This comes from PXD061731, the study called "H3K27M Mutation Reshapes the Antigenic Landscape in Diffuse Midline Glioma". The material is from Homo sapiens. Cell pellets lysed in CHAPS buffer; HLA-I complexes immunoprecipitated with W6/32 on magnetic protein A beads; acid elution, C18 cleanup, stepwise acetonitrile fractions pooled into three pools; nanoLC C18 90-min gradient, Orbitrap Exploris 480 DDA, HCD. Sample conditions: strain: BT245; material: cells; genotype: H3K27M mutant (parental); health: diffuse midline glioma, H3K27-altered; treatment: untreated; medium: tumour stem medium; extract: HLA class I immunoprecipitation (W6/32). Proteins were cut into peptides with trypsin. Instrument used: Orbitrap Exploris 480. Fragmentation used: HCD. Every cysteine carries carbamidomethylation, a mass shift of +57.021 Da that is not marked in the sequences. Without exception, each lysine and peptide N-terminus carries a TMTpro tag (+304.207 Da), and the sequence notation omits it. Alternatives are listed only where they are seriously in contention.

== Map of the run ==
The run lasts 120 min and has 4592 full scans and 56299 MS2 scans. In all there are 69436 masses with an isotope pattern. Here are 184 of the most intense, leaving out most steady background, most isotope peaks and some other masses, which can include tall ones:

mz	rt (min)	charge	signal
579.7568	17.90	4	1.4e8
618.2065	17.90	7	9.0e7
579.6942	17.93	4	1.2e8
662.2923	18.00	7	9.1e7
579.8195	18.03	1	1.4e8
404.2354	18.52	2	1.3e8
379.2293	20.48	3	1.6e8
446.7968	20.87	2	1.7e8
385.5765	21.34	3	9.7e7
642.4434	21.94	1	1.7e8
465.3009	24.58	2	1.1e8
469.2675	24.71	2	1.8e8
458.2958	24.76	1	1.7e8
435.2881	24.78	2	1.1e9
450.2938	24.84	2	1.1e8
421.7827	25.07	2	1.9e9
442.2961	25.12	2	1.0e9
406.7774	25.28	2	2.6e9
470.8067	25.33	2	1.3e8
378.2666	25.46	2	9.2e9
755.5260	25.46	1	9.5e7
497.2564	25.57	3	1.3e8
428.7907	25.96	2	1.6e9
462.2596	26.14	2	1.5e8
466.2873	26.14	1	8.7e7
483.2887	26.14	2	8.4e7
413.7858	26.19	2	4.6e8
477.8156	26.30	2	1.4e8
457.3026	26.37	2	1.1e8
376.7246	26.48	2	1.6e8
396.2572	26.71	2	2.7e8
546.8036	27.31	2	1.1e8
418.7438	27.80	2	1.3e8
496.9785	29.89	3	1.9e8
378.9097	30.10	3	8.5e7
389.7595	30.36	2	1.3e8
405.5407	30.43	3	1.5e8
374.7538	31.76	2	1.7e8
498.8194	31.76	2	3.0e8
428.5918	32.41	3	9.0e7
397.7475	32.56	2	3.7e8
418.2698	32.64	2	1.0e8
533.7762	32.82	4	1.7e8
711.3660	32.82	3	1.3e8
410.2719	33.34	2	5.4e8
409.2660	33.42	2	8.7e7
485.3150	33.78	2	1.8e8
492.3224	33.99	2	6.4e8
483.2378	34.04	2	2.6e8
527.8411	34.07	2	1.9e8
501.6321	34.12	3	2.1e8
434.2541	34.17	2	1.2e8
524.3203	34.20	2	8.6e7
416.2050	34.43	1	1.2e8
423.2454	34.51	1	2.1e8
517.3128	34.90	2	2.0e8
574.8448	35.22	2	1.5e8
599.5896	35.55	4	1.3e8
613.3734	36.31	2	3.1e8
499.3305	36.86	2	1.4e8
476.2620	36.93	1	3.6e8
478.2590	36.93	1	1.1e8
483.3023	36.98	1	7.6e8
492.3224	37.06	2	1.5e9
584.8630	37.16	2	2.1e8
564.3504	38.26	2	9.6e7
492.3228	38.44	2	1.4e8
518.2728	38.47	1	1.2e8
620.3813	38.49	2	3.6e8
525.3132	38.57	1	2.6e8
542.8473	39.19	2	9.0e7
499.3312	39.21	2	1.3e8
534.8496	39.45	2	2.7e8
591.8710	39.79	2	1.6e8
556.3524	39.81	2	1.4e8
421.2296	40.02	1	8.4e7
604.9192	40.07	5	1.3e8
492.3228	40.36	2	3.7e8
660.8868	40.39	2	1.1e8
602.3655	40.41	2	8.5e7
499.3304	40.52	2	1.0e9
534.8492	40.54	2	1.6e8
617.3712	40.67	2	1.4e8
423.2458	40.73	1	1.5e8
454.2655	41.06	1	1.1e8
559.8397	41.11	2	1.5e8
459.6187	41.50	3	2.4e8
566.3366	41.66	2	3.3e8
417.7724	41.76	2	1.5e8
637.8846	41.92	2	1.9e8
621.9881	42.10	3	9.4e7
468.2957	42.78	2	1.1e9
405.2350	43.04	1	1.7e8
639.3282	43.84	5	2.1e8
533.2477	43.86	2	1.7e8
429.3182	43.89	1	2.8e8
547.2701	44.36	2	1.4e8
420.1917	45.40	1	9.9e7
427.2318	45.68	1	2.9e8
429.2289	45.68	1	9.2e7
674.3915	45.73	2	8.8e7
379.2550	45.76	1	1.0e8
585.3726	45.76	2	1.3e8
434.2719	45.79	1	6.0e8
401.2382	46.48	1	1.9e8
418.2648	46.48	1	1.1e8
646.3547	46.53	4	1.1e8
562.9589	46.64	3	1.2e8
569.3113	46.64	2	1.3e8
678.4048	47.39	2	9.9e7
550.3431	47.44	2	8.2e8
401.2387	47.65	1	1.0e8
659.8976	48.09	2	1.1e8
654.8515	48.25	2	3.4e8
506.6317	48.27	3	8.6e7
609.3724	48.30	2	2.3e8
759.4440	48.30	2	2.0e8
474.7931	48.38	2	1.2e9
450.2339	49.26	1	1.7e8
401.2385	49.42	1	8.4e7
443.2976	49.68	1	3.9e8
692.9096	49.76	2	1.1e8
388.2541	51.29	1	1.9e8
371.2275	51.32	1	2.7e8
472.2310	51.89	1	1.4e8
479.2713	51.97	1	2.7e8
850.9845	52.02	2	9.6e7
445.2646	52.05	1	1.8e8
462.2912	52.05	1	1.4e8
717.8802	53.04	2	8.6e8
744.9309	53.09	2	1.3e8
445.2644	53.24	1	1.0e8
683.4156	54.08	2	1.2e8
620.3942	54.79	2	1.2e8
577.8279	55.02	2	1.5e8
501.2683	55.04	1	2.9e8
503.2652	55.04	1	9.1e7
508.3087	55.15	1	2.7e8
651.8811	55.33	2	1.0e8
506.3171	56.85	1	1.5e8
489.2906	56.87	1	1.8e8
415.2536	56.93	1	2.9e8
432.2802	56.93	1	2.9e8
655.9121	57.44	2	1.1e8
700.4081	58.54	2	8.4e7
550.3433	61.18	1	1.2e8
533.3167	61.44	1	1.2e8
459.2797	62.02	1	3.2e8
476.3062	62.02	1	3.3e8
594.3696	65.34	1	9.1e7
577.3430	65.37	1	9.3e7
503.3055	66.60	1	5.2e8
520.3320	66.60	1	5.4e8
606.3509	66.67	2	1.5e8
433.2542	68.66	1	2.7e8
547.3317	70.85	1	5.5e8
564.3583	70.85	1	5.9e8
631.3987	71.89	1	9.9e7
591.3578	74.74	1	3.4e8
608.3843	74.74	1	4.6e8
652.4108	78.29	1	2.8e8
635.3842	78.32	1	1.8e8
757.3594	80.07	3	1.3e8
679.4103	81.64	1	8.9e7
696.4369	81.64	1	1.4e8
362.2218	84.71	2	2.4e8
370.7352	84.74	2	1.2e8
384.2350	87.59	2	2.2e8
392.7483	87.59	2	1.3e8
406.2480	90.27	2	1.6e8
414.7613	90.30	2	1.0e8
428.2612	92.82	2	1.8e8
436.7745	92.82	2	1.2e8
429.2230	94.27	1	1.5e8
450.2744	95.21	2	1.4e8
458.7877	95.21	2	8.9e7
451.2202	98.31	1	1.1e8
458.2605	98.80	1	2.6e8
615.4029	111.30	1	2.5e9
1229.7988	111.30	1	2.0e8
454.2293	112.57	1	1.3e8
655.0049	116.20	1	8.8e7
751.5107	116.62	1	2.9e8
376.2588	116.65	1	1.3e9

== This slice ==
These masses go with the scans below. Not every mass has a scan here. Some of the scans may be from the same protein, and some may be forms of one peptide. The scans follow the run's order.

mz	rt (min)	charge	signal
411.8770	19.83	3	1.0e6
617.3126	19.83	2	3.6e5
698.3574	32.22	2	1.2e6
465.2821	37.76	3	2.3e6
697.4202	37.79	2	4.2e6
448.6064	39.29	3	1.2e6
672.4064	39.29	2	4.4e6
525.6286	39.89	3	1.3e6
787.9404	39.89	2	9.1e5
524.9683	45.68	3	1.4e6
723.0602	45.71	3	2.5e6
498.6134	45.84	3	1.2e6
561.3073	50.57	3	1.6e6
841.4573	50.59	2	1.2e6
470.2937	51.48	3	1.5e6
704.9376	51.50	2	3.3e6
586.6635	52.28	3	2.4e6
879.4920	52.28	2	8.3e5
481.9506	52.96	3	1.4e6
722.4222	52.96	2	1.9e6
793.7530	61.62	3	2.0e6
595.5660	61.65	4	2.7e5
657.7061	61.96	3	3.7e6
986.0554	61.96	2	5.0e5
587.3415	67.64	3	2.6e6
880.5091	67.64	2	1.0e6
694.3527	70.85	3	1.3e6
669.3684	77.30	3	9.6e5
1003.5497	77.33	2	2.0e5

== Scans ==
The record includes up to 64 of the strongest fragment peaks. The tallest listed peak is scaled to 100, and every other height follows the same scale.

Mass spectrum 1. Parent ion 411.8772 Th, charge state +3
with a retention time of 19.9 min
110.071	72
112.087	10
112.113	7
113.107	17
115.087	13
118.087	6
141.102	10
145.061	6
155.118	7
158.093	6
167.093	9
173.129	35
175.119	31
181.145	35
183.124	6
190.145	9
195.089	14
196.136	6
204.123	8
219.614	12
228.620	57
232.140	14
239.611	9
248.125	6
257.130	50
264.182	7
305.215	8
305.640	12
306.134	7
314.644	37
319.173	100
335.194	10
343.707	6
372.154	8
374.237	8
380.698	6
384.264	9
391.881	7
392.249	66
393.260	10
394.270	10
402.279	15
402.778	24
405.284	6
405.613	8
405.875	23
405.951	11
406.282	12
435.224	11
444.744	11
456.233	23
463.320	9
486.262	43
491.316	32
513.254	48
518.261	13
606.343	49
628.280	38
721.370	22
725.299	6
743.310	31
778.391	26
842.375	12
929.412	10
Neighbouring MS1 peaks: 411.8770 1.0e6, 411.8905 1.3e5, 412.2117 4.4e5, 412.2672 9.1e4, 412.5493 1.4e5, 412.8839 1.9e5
Likeliest peptide: SVDN(+0.98)GHSGR, confident
Assignments: 110.071 -> imm H, 112.087 -> imm R-NH3, 145.061 -> internal SG, 158.093 -> y1-NH3, 167.093 -> internal GH-CO, 175.119 -> y1, 195.089 -> internal GH, 219.614 -> y4-H2O^2, 228.620 -> y4^2, 232.140 -> y2, 248.125 -> y5-H2O^2, 257.130 -> y5^2, 305.215 -> whole tag, 305.640 -> y6-H2O^2, 306.134 -> y6-NH3^2, 314.644 -> y6^2, 319.173 -> y3, 372.154 -> y7^2, 392.249 -> b1, 405.875 -> parent-H2O^3, 456.233 -> y4, 463.320 -> a2, 491.316 -> b2, 513.254 -> y5, 606.343 -> b3, 628.280 -> y6, 721.370 -> b4, 725.299 -> y7-H2O, 743.310 -> y7, 778.391 -> b5, 842.375 -> y8

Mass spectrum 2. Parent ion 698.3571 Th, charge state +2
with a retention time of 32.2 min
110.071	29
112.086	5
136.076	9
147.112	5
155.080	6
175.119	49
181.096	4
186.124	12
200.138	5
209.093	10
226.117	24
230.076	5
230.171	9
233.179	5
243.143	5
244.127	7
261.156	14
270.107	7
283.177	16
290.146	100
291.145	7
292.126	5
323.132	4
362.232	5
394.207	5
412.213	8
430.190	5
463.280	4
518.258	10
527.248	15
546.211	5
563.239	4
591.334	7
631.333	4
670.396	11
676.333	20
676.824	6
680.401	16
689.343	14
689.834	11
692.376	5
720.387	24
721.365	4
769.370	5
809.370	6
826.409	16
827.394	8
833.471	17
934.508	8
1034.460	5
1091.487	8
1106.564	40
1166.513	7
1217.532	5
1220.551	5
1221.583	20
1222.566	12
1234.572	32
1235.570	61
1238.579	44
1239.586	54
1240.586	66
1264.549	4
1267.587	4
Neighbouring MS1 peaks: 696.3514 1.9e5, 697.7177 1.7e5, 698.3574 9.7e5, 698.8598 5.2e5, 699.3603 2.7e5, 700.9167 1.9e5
Likeliest peptide: GTQEITGDDR, confident
Assignments: 112.086 -> imm R-NH3, 175.119 -> y1, 290.146 -> y2, 291.145 -> y2 iso1, 362.232 -> b1, 463.280 -> b2, 546.211 -> y5-NH3, 563.239 -> y5, 591.334 -> b3, 676.333 -> y6, 689.343 -> parent-H2O^2, 689.834 -> parent-NH3^2, 692.376 -> a4, 720.387 -> b4, 833.471 -> b5, 934.508 -> b6, 1034.460 -> y9, 1106.564 -> b8, 1221.583 -> b9, 1222.566 -> b9 iso1

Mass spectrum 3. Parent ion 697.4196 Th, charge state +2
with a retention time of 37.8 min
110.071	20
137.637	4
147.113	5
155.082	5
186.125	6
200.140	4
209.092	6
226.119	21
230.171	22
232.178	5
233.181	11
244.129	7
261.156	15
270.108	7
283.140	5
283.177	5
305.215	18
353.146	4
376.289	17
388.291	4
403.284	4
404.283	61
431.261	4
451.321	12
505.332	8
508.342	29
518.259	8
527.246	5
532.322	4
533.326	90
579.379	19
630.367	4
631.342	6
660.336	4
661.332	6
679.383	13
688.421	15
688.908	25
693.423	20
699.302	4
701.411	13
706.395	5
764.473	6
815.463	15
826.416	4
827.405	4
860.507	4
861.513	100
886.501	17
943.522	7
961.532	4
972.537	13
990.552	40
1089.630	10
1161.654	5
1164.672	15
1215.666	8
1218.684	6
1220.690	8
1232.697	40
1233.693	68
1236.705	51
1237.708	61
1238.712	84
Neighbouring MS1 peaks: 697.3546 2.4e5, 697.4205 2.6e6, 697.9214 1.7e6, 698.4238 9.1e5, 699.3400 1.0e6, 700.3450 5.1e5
Likeliest peptide: VEPANAGK, confident
Assignments: 283.140 -> internal PAN, 305.215 -> whole tag, 376.289 -> a1, 404.283 -> b1, 431.261 -> y6^2, 451.321 -> y1, 505.332 -> a2, 508.342 -> y2, 533.326 -> b2, 579.379 -> y3, 688.421 -> parent-H2O^2, 688.908 -> parent-NH3^2, 693.423 -> y4, 701.411 -> b4, 815.463 -> b5, 861.513 -> y6, 886.501 -> b6, 943.522 -> b7, 972.537 -> y7-H2O, 990.552 -> y7

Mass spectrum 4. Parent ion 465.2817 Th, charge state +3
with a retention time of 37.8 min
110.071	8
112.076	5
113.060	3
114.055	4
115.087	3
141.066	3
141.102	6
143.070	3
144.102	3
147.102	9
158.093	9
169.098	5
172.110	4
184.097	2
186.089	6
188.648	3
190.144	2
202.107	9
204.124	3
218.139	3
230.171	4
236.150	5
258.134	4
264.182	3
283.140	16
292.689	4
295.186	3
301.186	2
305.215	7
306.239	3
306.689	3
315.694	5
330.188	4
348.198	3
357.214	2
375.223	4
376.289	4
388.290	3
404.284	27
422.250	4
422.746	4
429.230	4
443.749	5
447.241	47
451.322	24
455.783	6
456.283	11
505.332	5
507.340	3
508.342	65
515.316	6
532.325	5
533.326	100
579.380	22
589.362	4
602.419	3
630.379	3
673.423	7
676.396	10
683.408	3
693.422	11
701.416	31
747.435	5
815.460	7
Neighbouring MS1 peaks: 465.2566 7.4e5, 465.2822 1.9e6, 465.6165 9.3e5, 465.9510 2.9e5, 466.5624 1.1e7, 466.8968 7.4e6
Same neutral mass as scan 3, at another charge and at about the same time. Shared peaks include scan 3's b1, b2, b4, b5, y1, y2, y3 and y4.
Likeliest peptide: VEPANAGK, confident
Assignments: 141.102 -> internal PA-CO, 158.093 -> internal AN-CO, 169.098 -> internal PA, 186.089 -> internal AN, 283.140 -> internal PAN, 305.215 -> whole tag, 376.289 -> a1, 404.284 -> b1, 422.746 -> y6-NH3^2, 451.322 -> y1, 505.332 -> a2, 508.342 -> y2, 515.316 -> b2-H2O, 533.326 -> b2, 579.380 -> y3, 630.379 -> b3, 673.423 -> a4, 676.396 -> y4-NH3, 683.408 -> b4-H2O, 693.422 -> y4, 701.416 -> b4, 747.435 -> y5-NH3, 815.460 -> b5

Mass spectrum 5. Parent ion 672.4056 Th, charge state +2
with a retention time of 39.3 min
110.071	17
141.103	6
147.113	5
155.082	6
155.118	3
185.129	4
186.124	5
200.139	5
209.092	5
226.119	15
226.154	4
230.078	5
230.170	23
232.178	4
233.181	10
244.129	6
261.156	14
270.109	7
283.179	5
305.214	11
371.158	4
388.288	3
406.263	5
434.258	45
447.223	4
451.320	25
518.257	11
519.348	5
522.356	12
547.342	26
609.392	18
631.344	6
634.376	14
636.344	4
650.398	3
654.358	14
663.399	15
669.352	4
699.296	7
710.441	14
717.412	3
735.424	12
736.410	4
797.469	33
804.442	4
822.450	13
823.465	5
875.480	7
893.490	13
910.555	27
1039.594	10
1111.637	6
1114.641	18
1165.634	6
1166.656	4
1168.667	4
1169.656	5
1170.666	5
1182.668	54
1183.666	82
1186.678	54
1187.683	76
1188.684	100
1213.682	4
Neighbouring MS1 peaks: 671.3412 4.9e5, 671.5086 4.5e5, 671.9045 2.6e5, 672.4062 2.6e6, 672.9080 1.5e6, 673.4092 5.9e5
Likeliest peptide: EISTSAK, confident
Assignments: 305.214 -> whole tag, 406.263 -> a1, 434.258 -> b1, 451.320 -> y1, 519.348 -> a2, 522.356 -> y2, 547.342 -> b2, 609.392 -> y3, 634.376 -> b3, 663.399 -> parent-H2O^2, 710.441 -> y4, 717.412 -> b4-H2O, 735.424 -> b4, 797.469 -> y5, 804.442 -> b5-H2O, 822.450 -> b5, 823.465 -> b5 iso1, 875.480 -> b6-H2O, 893.490 -> b6, 910.555 -> y6

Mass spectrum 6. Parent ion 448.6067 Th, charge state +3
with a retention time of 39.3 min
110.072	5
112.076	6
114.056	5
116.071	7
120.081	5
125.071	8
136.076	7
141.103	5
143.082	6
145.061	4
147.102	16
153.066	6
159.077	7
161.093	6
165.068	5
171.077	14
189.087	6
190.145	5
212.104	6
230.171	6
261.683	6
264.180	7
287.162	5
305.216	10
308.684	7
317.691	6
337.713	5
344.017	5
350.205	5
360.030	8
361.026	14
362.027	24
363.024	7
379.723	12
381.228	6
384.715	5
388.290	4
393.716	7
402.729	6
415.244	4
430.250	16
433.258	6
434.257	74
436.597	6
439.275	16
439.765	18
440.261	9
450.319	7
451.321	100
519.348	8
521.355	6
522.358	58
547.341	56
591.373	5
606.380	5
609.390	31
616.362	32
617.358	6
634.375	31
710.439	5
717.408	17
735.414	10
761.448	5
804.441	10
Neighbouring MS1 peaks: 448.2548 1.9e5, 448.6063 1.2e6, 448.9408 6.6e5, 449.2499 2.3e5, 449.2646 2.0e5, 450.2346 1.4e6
Same neutral mass as scan 5, in a different charge state and at about the same time. Recurring here: scan 5's b1, b2, b3, y1, y2, y3 and y4.
Likeliest peptide: EISTSAK, confident
Assignments: 159.077 -> internal SA, 161.093 -> internal ST-CO, 171.077 -> internal ST-H2O, 189.087 -> internal ST, 261.683 -> y2^2, 305.216 -> whole tag, 434.257 -> b1, 451.321 -> y1, 519.348 -> a2, 522.358 -> y2, 547.341 -> b2, 591.373 -> y3-H2O, 606.380 -> a3, 609.390 -> y3, 616.362 -> b3-H2O, 617.358 -> b3-H2O iso1, 634.375 -> b3, 710.439 -> y4, 717.408 -> b4-H2O, 804.441 -> b5-H2O

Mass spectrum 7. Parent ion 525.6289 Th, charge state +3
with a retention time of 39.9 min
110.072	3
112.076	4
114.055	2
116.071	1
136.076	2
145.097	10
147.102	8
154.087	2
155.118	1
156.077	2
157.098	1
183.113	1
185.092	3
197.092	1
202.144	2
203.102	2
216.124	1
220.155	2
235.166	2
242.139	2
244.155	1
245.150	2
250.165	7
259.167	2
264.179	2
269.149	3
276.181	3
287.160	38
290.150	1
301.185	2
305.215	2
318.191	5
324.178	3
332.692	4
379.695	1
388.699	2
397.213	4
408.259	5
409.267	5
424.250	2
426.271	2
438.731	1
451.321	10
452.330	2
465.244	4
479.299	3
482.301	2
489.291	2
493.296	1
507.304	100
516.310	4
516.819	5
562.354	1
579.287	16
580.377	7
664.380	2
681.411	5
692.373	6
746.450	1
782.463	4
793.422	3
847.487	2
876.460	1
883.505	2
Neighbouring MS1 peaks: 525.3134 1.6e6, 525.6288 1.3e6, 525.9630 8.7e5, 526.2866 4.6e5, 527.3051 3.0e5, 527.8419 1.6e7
Likeliest peptide: CNITTTEK, confident
Assignments: 305.215 -> whole tag, 332.692 -> y3-NH3^2, 451.321 -> y1, 452.330 -> y1 iso1, 465.244 -> b1, 562.354 -> y2-H2O, 579.287 -> b2, 664.380 -> a3, 681.411 -> y3, 692.373 -> b3, 782.463 -> y4, 793.422 -> b4, 876.460 -> b5-H2O, 883.505 -> y5

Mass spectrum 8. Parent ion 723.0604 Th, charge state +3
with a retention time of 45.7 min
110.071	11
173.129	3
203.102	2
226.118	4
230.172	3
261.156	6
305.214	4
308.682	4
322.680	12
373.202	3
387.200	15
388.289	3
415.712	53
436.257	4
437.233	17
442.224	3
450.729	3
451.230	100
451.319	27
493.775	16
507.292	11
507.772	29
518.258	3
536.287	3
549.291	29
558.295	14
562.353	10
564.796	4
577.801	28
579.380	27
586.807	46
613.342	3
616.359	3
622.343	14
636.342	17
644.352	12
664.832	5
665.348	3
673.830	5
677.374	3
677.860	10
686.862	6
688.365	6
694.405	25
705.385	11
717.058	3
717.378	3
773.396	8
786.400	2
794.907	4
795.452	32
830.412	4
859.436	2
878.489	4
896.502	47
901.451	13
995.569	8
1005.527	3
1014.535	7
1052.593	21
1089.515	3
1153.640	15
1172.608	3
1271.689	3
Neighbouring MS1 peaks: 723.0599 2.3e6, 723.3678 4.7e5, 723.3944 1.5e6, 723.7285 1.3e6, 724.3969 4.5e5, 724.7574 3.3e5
Likeliest peptide: MAHEGALTGVTTDQK, confident
Assignments: 110.071 -> imm H, 203.102 -> internal TT, 305.214 -> whole tag, 322.680 -> b3^2, 387.200 -> b4^2, 415.712 -> b5^2, 436.257 -> b1, 442.224 -> b6-H2O^2, 451.230 -> b6^2, 451.319 -> y1, 507.292 -> b2, 507.772 -> b7^2, 549.291 -> b8-H2O^2, 558.295 -> b8^2, 562.353 -> y2-NH3, 577.801 -> b9-H2O^2, 579.380 -> y2, 586.807 -> b9^2, 616.359 -> a3, 636.342 -> b10^2, 644.352 -> b3, 677.374 -> y3-NH3, 677.860 -> b11-H2O^2, 686.862 -> b11^2, 694.405 -> y3, 717.058 -> parent-H2O^3, 773.396 -> b4, 794.907 -> b13^2, 795.452 -> y4, 830.412 -> b5, 878.489 -> y5-H2O, 896.502 -> y5, 901.451 -> b6, 995.569 -> y6, 1014.535 -> b7, 1052.593 -> y7, 1153.640 -> y8, 1172.608 -> b9

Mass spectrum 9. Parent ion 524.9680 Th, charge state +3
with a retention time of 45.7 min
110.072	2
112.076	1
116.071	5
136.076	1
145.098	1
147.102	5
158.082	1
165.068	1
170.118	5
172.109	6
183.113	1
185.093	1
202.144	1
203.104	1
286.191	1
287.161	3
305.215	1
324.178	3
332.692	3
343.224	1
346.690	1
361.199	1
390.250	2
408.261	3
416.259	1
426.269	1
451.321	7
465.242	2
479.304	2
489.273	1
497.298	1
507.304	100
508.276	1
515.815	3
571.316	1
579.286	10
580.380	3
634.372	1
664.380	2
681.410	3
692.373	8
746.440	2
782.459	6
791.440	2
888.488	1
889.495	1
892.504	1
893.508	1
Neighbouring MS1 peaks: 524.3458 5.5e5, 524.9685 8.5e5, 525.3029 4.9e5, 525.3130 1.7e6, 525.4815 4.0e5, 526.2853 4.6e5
Likeliest peptide: CNIVTTEK, confident
Assignments: 305.215 -> whole tag, 332.692 -> y3-NH3^2, 451.321 -> y1, 465.242 -> b1, 579.286 -> b2, 664.380 -> a3, 681.410 -> y3, 692.373 -> b3, 782.459 -> y4, 791.440 -> b4

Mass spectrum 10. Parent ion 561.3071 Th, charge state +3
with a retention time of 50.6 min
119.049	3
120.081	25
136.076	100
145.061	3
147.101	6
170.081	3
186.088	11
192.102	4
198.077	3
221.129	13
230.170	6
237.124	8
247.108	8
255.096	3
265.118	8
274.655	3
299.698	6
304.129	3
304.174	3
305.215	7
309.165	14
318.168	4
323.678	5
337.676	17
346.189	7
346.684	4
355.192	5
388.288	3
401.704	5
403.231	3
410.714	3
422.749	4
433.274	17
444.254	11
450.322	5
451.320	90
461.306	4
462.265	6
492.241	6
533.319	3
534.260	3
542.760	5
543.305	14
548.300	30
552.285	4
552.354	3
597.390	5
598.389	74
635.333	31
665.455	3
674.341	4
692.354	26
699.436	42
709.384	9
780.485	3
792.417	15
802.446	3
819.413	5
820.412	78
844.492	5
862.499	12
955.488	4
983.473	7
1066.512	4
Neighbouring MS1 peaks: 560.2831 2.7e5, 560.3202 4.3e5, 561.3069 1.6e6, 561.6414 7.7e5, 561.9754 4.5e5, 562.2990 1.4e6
Likeliest peptide: QDSGQYTFK, confident
Assignments: 120.081 -> imm F, 136.076 -> imm Y, 145.061 -> internal SG, 186.088 -> internal GQ, 237.124 -> internal YT-CO, 247.108 -> internal YT-H2O, 265.118 -> internal YT, 299.698 -> y2^2, 305.215 -> whole tag, 422.749 -> y4-H2O^2, 433.274 -> b1, 451.320 -> y1, 548.300 -> b2, 598.389 -> y2, 635.333 -> b3, 674.341 -> b4-H2O, 692.354 -> b4, 699.436 -> y3, 792.417 -> a5, 820.412 -> b5, 844.492 -> y4-H2O, 862.499 -> y4, 955.488 -> a6, 983.473 -> b6, 1066.512 -> b7-H2O

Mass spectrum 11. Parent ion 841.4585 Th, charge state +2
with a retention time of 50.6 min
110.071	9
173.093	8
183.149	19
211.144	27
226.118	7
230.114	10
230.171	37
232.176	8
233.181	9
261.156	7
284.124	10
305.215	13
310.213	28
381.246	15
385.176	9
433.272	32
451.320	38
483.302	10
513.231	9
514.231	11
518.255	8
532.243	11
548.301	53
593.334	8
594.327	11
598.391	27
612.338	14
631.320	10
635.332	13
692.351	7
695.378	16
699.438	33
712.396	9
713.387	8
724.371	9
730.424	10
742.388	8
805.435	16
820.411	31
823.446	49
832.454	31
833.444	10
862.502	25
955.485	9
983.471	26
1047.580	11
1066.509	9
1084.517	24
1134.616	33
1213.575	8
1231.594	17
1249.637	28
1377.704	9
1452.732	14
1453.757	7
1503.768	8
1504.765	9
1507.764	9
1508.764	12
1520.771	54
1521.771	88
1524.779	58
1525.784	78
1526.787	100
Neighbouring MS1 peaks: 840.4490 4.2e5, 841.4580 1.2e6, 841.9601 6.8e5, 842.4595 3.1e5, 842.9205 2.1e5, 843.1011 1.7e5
Same neutral mass as scan 10, in a different charge state and at about the same time. Recurring here: that scan's b3, b4, b5, b6, y1, y2, y3 and y4.
Likeliest peptide: QDSGQYTFK, confident
Assignments: 305.215 -> whole tag, 433.272 -> b1, 451.320 -> y1, 548.301 -> b2, 598.391 -> y2, 635.332 -> b3, 692.351 -> b4, 699.438 -> y3, 820.411 -> b5, 832.454 -> parent-H2O^2, 862.502 -> y4, 955.485 -> a6, 983.471 -> b6, 1047.580 -> y6, 1066.509 -> b7-H2O, 1084.517 -> b7, 1134.616 -> y7, 1213.575 -> b8-H2O, 1231.594 -> b8, 1249.637 -> y8

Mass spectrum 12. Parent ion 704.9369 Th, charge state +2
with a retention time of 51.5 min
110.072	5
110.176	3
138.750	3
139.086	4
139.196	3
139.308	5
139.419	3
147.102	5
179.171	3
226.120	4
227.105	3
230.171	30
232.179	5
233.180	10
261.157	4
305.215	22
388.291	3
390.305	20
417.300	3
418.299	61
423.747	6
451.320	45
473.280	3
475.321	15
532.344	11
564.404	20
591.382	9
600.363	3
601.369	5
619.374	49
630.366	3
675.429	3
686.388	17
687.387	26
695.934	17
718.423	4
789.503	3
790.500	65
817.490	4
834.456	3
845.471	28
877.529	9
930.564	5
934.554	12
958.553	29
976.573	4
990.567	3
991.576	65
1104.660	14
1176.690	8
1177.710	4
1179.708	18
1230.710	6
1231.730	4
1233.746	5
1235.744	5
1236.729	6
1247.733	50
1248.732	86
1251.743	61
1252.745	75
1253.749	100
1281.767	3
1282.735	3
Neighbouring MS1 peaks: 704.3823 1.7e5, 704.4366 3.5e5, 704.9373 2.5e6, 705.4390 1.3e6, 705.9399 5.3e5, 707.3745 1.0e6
Likeliest peptide: IGGSPEIK, confident
Assignments: 227.105 -> internal PE, 305.215 -> whole tag, 390.305 -> a1, 418.299 -> b1, 451.320 -> y1, 475.321 -> b2, 532.344 -> b3, 564.404 -> y2, 591.382 -> a4, 601.369 -> b4-H2O, 619.374 -> b4, 675.429 -> y3-H2O, 695.934 -> parent-H2O^2, 790.500 -> y4, 845.471 -> b6, 877.529 -> y5, 930.564 -> a7, 934.554 -> y6, 958.553 -> b7, 991.576 -> y7

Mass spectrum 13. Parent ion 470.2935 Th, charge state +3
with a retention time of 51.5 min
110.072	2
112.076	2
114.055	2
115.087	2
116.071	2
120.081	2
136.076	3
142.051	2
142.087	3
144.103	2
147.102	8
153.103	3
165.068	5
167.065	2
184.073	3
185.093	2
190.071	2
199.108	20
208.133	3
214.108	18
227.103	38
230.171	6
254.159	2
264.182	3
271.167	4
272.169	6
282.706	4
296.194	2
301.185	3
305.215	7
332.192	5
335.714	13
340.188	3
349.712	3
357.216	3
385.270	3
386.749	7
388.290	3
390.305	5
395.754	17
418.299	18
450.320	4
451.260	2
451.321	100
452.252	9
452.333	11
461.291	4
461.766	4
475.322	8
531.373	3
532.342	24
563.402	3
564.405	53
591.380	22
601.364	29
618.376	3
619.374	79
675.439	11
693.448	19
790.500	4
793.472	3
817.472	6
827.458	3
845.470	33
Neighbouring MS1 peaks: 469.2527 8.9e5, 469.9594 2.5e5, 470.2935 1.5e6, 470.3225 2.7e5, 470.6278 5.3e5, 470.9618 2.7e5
Same neutral mass as scan 12, in a different charge state and at about the same time. Shared peaks include that scan's b1, b2, b3, b4, b6, y1, y2 and y4.
Likeliest peptide: IGGSPEIK, confident
Assignments: 185.093 -> internal SP, 199.108 -> internal PE-CO, 227.103 -> internal PE, 282.706 -> y2^2, 305.215 -> whole tag, 340.188 -> internal PEI, 386.749 -> y4-H2O^2, 390.305 -> a1, 395.754 -> y4^2, 418.299 -> b1, 451.321 -> y1, 475.322 -> b2, 532.342 -> b3, 564.405 -> y2, 591.380 -> a4, 601.364 -> b4-H2O, 619.374 -> b4, 675.439 -> y3-H2O, 693.448 -> y3, 790.500 -> y4, 817.472 -> a6, 827.458 -> b6-H2O, 845.470 -> b6

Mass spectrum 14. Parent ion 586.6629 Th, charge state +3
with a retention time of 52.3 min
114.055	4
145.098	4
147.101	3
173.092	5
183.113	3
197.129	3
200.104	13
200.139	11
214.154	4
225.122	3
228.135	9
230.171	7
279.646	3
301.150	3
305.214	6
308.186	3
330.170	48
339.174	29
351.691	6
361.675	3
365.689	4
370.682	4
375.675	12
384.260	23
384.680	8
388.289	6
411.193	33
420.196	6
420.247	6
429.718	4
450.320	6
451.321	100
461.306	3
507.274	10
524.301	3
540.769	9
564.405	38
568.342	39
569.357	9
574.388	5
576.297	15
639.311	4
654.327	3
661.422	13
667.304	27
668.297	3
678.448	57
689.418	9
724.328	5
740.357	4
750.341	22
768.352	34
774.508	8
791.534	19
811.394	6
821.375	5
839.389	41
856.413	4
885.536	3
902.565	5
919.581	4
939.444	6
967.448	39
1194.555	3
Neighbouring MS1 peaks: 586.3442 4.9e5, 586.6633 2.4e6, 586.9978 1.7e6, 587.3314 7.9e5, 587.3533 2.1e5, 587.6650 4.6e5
Likeliest peptide: DSCTAQLNIK, confident
Assignments: 145.098 -> internal TA-CO, 173.092 -> internal TA, 200.104 -> internal AQ, 200.139 -> internal LN-CO, 228.135 -> internal LN, 301.150 -> internal TAQ, 305.214 -> whole tag, 451.321 -> y1, 507.274 -> b2, 564.405 -> y2, 639.311 -> a3, 661.422 -> y3-NH3, 667.304 -> b3, 668.297 -> b3 iso1, 678.448 -> y3, 740.357 -> a4, 750.341 -> b4-H2O, 768.352 -> b4, 774.508 -> y4-NH3, 791.534 -> y4, 811.394 -> a5, 821.375 -> b5-H2O, 839.389 -> b5, 902.565 -> y5-NH3, 939.444 -> a6, 967.448 -> b6

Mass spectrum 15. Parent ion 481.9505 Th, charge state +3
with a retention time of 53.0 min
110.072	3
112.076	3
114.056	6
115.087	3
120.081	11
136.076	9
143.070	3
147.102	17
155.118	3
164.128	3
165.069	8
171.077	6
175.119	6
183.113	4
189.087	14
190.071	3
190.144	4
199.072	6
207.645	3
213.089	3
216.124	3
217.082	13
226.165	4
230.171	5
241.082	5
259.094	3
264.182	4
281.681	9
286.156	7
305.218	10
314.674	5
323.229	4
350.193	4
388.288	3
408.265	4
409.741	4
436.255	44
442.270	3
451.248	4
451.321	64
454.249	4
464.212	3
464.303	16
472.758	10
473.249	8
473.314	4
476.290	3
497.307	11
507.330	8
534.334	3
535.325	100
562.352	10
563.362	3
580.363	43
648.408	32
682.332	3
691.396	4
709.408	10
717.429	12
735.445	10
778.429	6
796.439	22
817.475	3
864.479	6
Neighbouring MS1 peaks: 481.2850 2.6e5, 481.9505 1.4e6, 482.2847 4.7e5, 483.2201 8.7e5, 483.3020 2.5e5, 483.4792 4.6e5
Likeliest peptide: MVISEEK, confident
Assignments: 189.087 -> internal SE-CO, 199.072 -> internal SE-H2O, 217.082 -> internal SE, 226.165 -> y1^2, 241.082 -> internal EE-H2O, 259.094 -> internal EE, 281.681 -> y2-H2O^2, 305.218 -> whole tag, 408.265 -> a1, 436.255 -> b1, 451.321 -> y1, 507.330 -> a2, 535.325 -> b2, 562.352 -> y2-H2O, 563.362 -> y2-H2O iso1, 580.363 -> y2, 648.408 -> b3, 691.396 -> y3-H2O, 709.408 -> y3, 717.429 -> b4-H2O, 735.445 -> b4, 778.429 -> y4-H2O, 796.439 -> y4, 864.479 -> b5

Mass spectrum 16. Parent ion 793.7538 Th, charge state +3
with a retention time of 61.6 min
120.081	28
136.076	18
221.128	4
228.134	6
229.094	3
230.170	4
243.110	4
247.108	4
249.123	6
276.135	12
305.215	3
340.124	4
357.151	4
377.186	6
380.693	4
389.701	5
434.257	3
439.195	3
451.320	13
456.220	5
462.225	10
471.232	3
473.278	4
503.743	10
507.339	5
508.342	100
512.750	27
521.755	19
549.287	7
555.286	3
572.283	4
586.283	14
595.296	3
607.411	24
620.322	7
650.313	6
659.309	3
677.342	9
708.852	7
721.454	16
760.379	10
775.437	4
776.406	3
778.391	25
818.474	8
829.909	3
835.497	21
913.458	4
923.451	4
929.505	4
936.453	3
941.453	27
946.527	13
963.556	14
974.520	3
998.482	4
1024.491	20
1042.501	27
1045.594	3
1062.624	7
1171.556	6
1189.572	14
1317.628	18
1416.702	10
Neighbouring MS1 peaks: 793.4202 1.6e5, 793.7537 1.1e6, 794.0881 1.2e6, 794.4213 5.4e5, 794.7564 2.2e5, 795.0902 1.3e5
Likeliest peptide: Q(+0.98)DAGTYTFQVQNNVGK, confident
Assignments: 120.081 -> imm F, 136.076 -> imm Y, 221.128 -> internal TF-CO, 228.134 -> internal QV, 229.094 -> internal NN, 243.110 -> internal QN, 249.123 -> internal TF, 276.135 -> internal FQ, 305.215 -> whole tag, 357.151 -> internal QNN, 377.186 -> internal TFQ, 434.257 -> b1, 451.320 -> y1, 456.220 -> internal VQNN, 508.342 -> y2, 549.287 -> b2, 607.411 -> y3, 620.322 -> b3, 677.342 -> b4, 721.454 -> y4, 760.379 -> b5-H2O, 778.391 -> b5, 818.474 -> y5-NH3, 835.497 -> y5, 913.458 -> a6, 923.451 -> b6-H2O, 941.453 -> b6, 946.527 -> y6-NH3, 963.556 -> y6, 1024.491 -> b7-H2O, 1042.501 -> b7, 1045.594 -> y7-NH3, 1062.624 -> y7, 1171.556 -> b8-H2O, 1189.572 -> b8, 1317.628 -> b9, 1416.702 -> b10

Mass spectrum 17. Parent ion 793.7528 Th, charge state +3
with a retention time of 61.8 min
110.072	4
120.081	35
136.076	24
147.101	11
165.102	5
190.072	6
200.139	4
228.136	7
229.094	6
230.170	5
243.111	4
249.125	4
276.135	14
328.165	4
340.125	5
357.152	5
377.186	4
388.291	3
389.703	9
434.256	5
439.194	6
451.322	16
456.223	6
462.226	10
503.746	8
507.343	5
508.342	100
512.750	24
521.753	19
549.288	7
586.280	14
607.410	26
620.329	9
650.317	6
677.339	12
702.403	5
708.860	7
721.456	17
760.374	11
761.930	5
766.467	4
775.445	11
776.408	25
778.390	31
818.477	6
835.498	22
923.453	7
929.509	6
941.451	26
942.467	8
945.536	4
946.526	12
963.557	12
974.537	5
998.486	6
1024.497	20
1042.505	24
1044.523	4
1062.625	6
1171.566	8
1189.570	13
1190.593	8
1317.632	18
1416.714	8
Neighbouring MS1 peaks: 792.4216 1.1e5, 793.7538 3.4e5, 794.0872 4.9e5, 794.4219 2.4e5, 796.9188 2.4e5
Same precursor as scan 16 and at about the same time. Recurring here: that scan's b10, y1, y2, y3, y4, y5, y6 and y7.
Likeliest peptide: Q(+0.98)DAGTYTFQVQNNVGK, confident
Assignments: 120.081 -> imm F, 136.076 -> imm Y, 200.139 -> internal QV-CO, 228.136 -> internal QV, 229.094 -> internal NN, 243.111 -> internal QN, 249.125 -> internal TF, 276.135 -> internal FQ, 328.165 -> internal NNV, 357.152 -> internal QNN, 377.186 -> internal TFQ, 434.256 -> b1, 451.322 -> y1, 456.223 -> internal VQNN, 508.342 -> y2, 549.288 -> b2, 607.410 -> y3, 620.329 -> b3, 677.339 -> b4, 721.456 -> y4, 760.374 -> b5-H2O, 778.390 -> b5, 818.477 -> y5-NH3, 835.498 -> y5, 923.453 -> b6-H2O, 941.451 -> b6, 942.467 -> b6 iso1, 946.526 -> y6-NH3, 963.557 -> y6, 1024.497 -> b7-H2O, 1042.505 -> b7, 1062.625 -> y7, 1171.566 -> b8-H2O, 1189.570 -> b8, 1190.593 -> b8 iso1, 1317.632 -> b9, 1416.714 -> b10

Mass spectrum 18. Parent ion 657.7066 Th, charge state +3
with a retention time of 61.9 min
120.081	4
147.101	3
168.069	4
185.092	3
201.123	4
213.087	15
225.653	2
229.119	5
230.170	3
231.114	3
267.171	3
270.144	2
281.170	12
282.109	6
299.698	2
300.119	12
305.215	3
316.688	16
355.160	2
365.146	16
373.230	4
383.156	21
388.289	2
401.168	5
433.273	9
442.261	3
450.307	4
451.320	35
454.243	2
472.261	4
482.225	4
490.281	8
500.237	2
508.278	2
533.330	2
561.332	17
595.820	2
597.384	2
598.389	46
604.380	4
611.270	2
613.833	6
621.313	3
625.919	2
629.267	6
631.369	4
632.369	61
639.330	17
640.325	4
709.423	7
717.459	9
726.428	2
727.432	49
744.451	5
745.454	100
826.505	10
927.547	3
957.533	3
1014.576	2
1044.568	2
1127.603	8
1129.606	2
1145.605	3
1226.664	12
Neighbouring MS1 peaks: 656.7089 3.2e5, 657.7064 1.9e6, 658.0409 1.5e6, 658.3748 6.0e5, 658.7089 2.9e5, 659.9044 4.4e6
Likeliest peptide: QQAIPDSTVEFK, confident
Assignments: 120.081 -> imm F, 185.092 -> internal PD-CO, 201.123 -> internal TV, 213.087 -> internal PD, 229.119 -> internal VE, 282.109 -> internal PDS-H2O, 299.698 -> y2^2, 300.119 -> internal PDS, 305.215 -> whole tag, 401.168 -> internal PDST, 433.273 -> b1, 451.320 -> y1, 500.237 -> internal PDSTV, 561.332 -> b2, 598.389 -> y2, 604.380 -> a3, 613.833 -> y8^2, 632.369 -> b3, 709.423 -> y3-H2O, 717.459 -> a4, 727.432 -> y3, 745.454 -> b4, 826.505 -> y4, 927.547 -> y5, 957.533 -> b6, 1014.576 -> y6, 1044.568 -> b7, 1127.603 -> b8-H2O, 1129.606 -> y7, 1145.605 -> b8, 1226.664 -> y8

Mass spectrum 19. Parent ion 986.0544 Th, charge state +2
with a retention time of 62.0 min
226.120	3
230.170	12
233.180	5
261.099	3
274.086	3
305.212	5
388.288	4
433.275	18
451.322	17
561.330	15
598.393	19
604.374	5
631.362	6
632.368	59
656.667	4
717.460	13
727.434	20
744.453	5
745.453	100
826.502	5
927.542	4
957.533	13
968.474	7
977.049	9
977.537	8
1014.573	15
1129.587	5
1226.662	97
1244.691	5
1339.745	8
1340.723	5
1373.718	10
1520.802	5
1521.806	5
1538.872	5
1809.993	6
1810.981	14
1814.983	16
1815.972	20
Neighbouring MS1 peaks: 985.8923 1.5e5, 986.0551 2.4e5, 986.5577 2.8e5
The same neutral mass as scan 18, at another charge and at about the same time. Recurring here: that scan's y1, y2, y3, y4, y5, y6, y7 and y8.
Likeliest peptide: QQAIPDSTVEFK, confident
Assignments: 305.212 -> whole tag, 433.275 -> b1, 451.322 -> y1, 561.330 -> b2, 598.393 -> y2, 604.374 -> a3, 632.368 -> b3, 717.460 -> a4, 727.434 -> y3, 745.453 -> b4, 826.502 -> y4, 927.542 -> y5, 957.533 -> b6, 977.049 -> parent-H2O^2, 977.537 -> parent-NH3^2, 1014.573 -> y6, 1129.587 -> y7, 1226.662 -> y8, 1244.691 -> b9, 1339.745 -> y9, 1373.718 -> b10, 1520.802 -> b11, 1521.806 -> y11-NH3, 1538.872 -> y11

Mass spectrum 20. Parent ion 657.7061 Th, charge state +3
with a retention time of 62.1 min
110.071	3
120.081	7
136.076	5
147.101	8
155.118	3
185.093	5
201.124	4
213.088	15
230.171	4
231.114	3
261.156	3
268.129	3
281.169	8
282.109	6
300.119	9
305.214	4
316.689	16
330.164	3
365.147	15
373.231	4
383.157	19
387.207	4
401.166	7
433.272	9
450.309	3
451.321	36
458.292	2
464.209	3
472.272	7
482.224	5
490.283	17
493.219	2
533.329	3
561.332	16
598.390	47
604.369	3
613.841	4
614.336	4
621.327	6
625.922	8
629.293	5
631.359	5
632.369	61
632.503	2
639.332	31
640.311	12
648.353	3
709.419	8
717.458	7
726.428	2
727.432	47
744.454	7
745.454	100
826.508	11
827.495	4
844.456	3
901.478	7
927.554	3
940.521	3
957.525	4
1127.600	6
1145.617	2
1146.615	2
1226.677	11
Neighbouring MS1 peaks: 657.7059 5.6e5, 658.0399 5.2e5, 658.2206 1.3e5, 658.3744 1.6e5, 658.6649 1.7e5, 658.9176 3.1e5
Same precursor as scan 18 and at about the same time. Recurring here: that scan's b8, y1, y2, y3, y4, y5, y8 and y8^2.
Likeliest peptide: QQAIPDSTVEFK, confident
Assignments: 120.081 -> imm F, 185.093 -> internal PD-CO, 201.124 -> internal TV, 213.088 -> internal PD, 282.109 -> internal PDS-H2O, 300.119 -> internal PDS, 305.214 -> whole tag, 330.164 -> internal TVE, 401.166 -> internal PDST, 433.272 -> b1, 451.321 -> y1, 561.332 -> b2, 598.390 -> y2, 604.369 -> a3, 613.841 -> y8^2, 614.336 -> y8^2 iso1, 632.369 -> b3, 709.419 -> y3-H2O, 717.458 -> a4, 727.432 -> y3, 745.454 -> b4, 826.508 -> y4, 927.554 -> y5, 957.525 -> b6, 1127.600 -> b8-H2O, 1145.617 -> b8, 1146.615 -> b8 iso1, 1226.677 -> y8

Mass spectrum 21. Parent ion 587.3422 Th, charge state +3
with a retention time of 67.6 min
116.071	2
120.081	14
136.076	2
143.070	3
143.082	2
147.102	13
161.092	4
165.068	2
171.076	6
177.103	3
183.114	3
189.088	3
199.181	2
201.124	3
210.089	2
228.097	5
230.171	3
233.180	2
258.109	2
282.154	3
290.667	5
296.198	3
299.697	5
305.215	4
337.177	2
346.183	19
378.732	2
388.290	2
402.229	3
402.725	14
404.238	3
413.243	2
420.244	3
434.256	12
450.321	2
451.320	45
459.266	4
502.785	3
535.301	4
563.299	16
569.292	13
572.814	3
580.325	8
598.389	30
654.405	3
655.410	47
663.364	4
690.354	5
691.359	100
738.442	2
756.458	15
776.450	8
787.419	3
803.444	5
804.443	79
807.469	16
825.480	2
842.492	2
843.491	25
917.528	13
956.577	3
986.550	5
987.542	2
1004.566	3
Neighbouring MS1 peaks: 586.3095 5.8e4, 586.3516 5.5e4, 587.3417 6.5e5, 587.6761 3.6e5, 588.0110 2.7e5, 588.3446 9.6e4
Likeliest peptide: EEQLLSTGFK, confident
Assignments: 120.081 -> imm F, 161.092 -> internal ST-CO, 171.076 -> internal ST-H2O, 183.114 -> internal LS-H2O, 189.088 -> internal ST, 201.124 -> internal LS, 258.109 -> internal EQ, 299.697 -> y2^2, 305.215 -> whole tag, 378.732 -> y4^2, 413.243 -> y5-H2O^2, 434.256 -> b1, 451.320 -> y1, 535.301 -> a2, 563.299 -> b2, 598.389 -> y2, 655.410 -> y3, 663.364 -> a3, 691.359 -> b3, 738.442 -> y4-H2O, 756.458 -> y4, 776.450 -> a4, 787.419 -> b4-NH3, 804.443 -> b4, 825.480 -> y5-H2O, 843.491 -> y5, 917.528 -> b5, 956.577 -> y6, 986.550 -> b6-H2O, 987.542 -> b6-NH3, 1004.566 -> b6

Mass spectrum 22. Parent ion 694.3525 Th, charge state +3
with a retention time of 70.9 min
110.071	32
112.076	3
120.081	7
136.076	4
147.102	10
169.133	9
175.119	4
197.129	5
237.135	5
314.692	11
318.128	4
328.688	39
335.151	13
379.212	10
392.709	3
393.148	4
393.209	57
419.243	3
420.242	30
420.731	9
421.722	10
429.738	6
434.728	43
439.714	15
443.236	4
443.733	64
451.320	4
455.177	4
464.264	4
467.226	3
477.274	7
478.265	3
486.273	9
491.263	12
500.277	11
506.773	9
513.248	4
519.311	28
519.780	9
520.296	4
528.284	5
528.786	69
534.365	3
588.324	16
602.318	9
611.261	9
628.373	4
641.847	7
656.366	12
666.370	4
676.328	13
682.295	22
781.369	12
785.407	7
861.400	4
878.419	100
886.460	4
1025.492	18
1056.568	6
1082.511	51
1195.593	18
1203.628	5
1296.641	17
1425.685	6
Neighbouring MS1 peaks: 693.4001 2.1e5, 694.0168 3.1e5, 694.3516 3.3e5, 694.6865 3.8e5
Likeliest peptide: DVHETLGFPVAFECR, confident
Assignments: 110.071 -> imm H, 120.081 -> imm F, 169.133 -> internal PV-CO, 175.119 -> y1, 197.129 -> internal PV, 237.135 -> internal VH, 328.688 -> b3^2, 335.151 -> y2, 393.209 -> b4^2, 420.242 -> b1, 434.728 -> b5-H2O^2, 439.714 -> y7^2, 443.733 -> b5^2, 467.226 -> internal VHET, 500.277 -> b6^2, 513.248 -> y8^2, 519.311 -> b2, 519.780 -> b7-H2O^2, 528.786 -> b7^2, 602.318 -> b8^2, 611.261 -> y4, 628.373 -> a3, 641.847 -> b9-H2O^2, 656.366 -> b3, 682.295 -> y5, 781.369 -> y6, 785.407 -> b4, 861.400 -> y7-NH3, 878.419 -> y7, 886.460 -> b5, 1025.492 -> y8, 1056.568 -> b7, 1082.511 -> y9, 1195.593 -> y10, 1203.628 -> b8, 1296.641 -> y11, 1425.685 -> y12

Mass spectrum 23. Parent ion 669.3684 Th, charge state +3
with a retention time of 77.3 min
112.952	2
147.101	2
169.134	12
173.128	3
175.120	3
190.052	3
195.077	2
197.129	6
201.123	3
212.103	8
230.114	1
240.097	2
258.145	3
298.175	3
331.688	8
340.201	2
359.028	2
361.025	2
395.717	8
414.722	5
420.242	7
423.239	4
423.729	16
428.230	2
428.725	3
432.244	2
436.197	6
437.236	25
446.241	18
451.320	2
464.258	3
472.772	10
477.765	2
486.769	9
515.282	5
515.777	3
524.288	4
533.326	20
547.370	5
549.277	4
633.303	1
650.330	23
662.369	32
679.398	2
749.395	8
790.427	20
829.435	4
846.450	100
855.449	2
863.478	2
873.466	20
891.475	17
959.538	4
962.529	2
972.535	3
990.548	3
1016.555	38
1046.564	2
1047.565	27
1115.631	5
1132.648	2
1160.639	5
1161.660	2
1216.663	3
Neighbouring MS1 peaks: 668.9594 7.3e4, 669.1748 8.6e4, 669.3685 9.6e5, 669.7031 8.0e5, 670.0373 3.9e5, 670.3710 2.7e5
Likeliest peptide: DIEQTVGLPVTLTCR, confident
Assignments: 169.134 -> internal PV-CO, 173.128 -> internal TV-CO, 175.120 -> y1, 197.129 -> internal PV, 201.123 -> internal TV, 212.103 -> internal QT-H2O, 230.114 -> internal QT, 258.145 -> internal TVG, 298.175 -> internal PVT, 414.722 -> y7-H2O^2, 420.242 -> b1, 423.729 -> y7^2, 436.197 -> y3, 533.326 -> b2, 549.277 -> y4, 633.303 -> y5-NH3, 650.330 -> y5, 662.369 -> b3, 749.395 -> y6, 790.427 -> b4, 829.435 -> y7-NH3, 846.450 -> y7, 863.478 -> a5, 873.466 -> b5-H2O, 891.475 -> b5, 959.538 -> y8, 972.535 -> b6-H2O, 990.548 -> b6, 1016.555 -> y9, 1047.565 -> b7, 1115.631 -> y10, 1132.648 -> a8, 1160.639 -> b8, 1161.660 -> b8 iso1, 1216.663 -> y11

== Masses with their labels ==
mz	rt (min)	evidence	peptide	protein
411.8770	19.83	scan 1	SVDN(+0.98)GHSGR	TTN
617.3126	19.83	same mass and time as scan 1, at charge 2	SVDN(+0.98)GHSGR	TTN
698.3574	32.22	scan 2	GTQEITGDDR	TTN
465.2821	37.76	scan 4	VEPANAGK	TTN
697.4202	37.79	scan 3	VEPANAGK	TTN
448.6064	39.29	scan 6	EISTSAK	TTN
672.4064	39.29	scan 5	EISTSAK	TTN
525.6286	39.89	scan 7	CNITTTEK	TTN
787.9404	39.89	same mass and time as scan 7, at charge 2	CNITTTEK	TTN
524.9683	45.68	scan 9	CNIVTTEK	TTN
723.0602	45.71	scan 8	MAHEGALTGVTTDQK	TTN
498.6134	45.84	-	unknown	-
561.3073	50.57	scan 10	QDSGQYTFK	TTN
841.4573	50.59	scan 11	QDSGQYTFK	TTN
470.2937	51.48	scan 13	IGGSPEIK	TTN
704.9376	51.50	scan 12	IGGSPEIK	TTN
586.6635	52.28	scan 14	DSCTAQLNIK	TTN
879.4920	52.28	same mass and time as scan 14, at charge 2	DSCTAQLNIK	TTN
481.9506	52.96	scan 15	MVISEEK	TTN
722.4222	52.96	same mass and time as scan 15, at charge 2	MVISEEK	TTN
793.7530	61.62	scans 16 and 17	Q(+0.98)DAGTYTFQVQNNVGK	TTN
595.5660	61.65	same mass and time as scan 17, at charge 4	Q(+0.98)DAGTYTFQVQNNVGK	TTN
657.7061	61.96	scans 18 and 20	QQAIPDSTVEFK	TTN
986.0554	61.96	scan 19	QQAIPDSTVEFK	TTN
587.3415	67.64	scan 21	EEQLLSTGFK	TTN
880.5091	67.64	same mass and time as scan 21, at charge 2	EEQLLSTGFK	TTN
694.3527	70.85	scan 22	DVHETLGFPVAFECR	TTN
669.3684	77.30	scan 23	DIEQTVGLPVTLTCR	TTN
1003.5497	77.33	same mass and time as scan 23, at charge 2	DIEQTVGLPVTLTCR	TTN

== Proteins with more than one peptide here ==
- Scans 1, 2, 3, 4, 5, 6, 7, 8, 9, 10, 11, 12, 13, 14, 15, 16, 17, 18, 19, 20, 21, 22 and 23: 16 peptides of Titin (TTN, Q8WZ42). These scans cover residues 1822-1836, 3275-3284, 6036-6044, 6133-6141, 6203-6209, 6266-6277, 6696-6711, 6959-6966, 7110-7124, 8051-8065, 8256-8263, 8482-8489, 8841-8848, 9161-9170, 10167-10173 and 12802-12811 of its 34350 residues.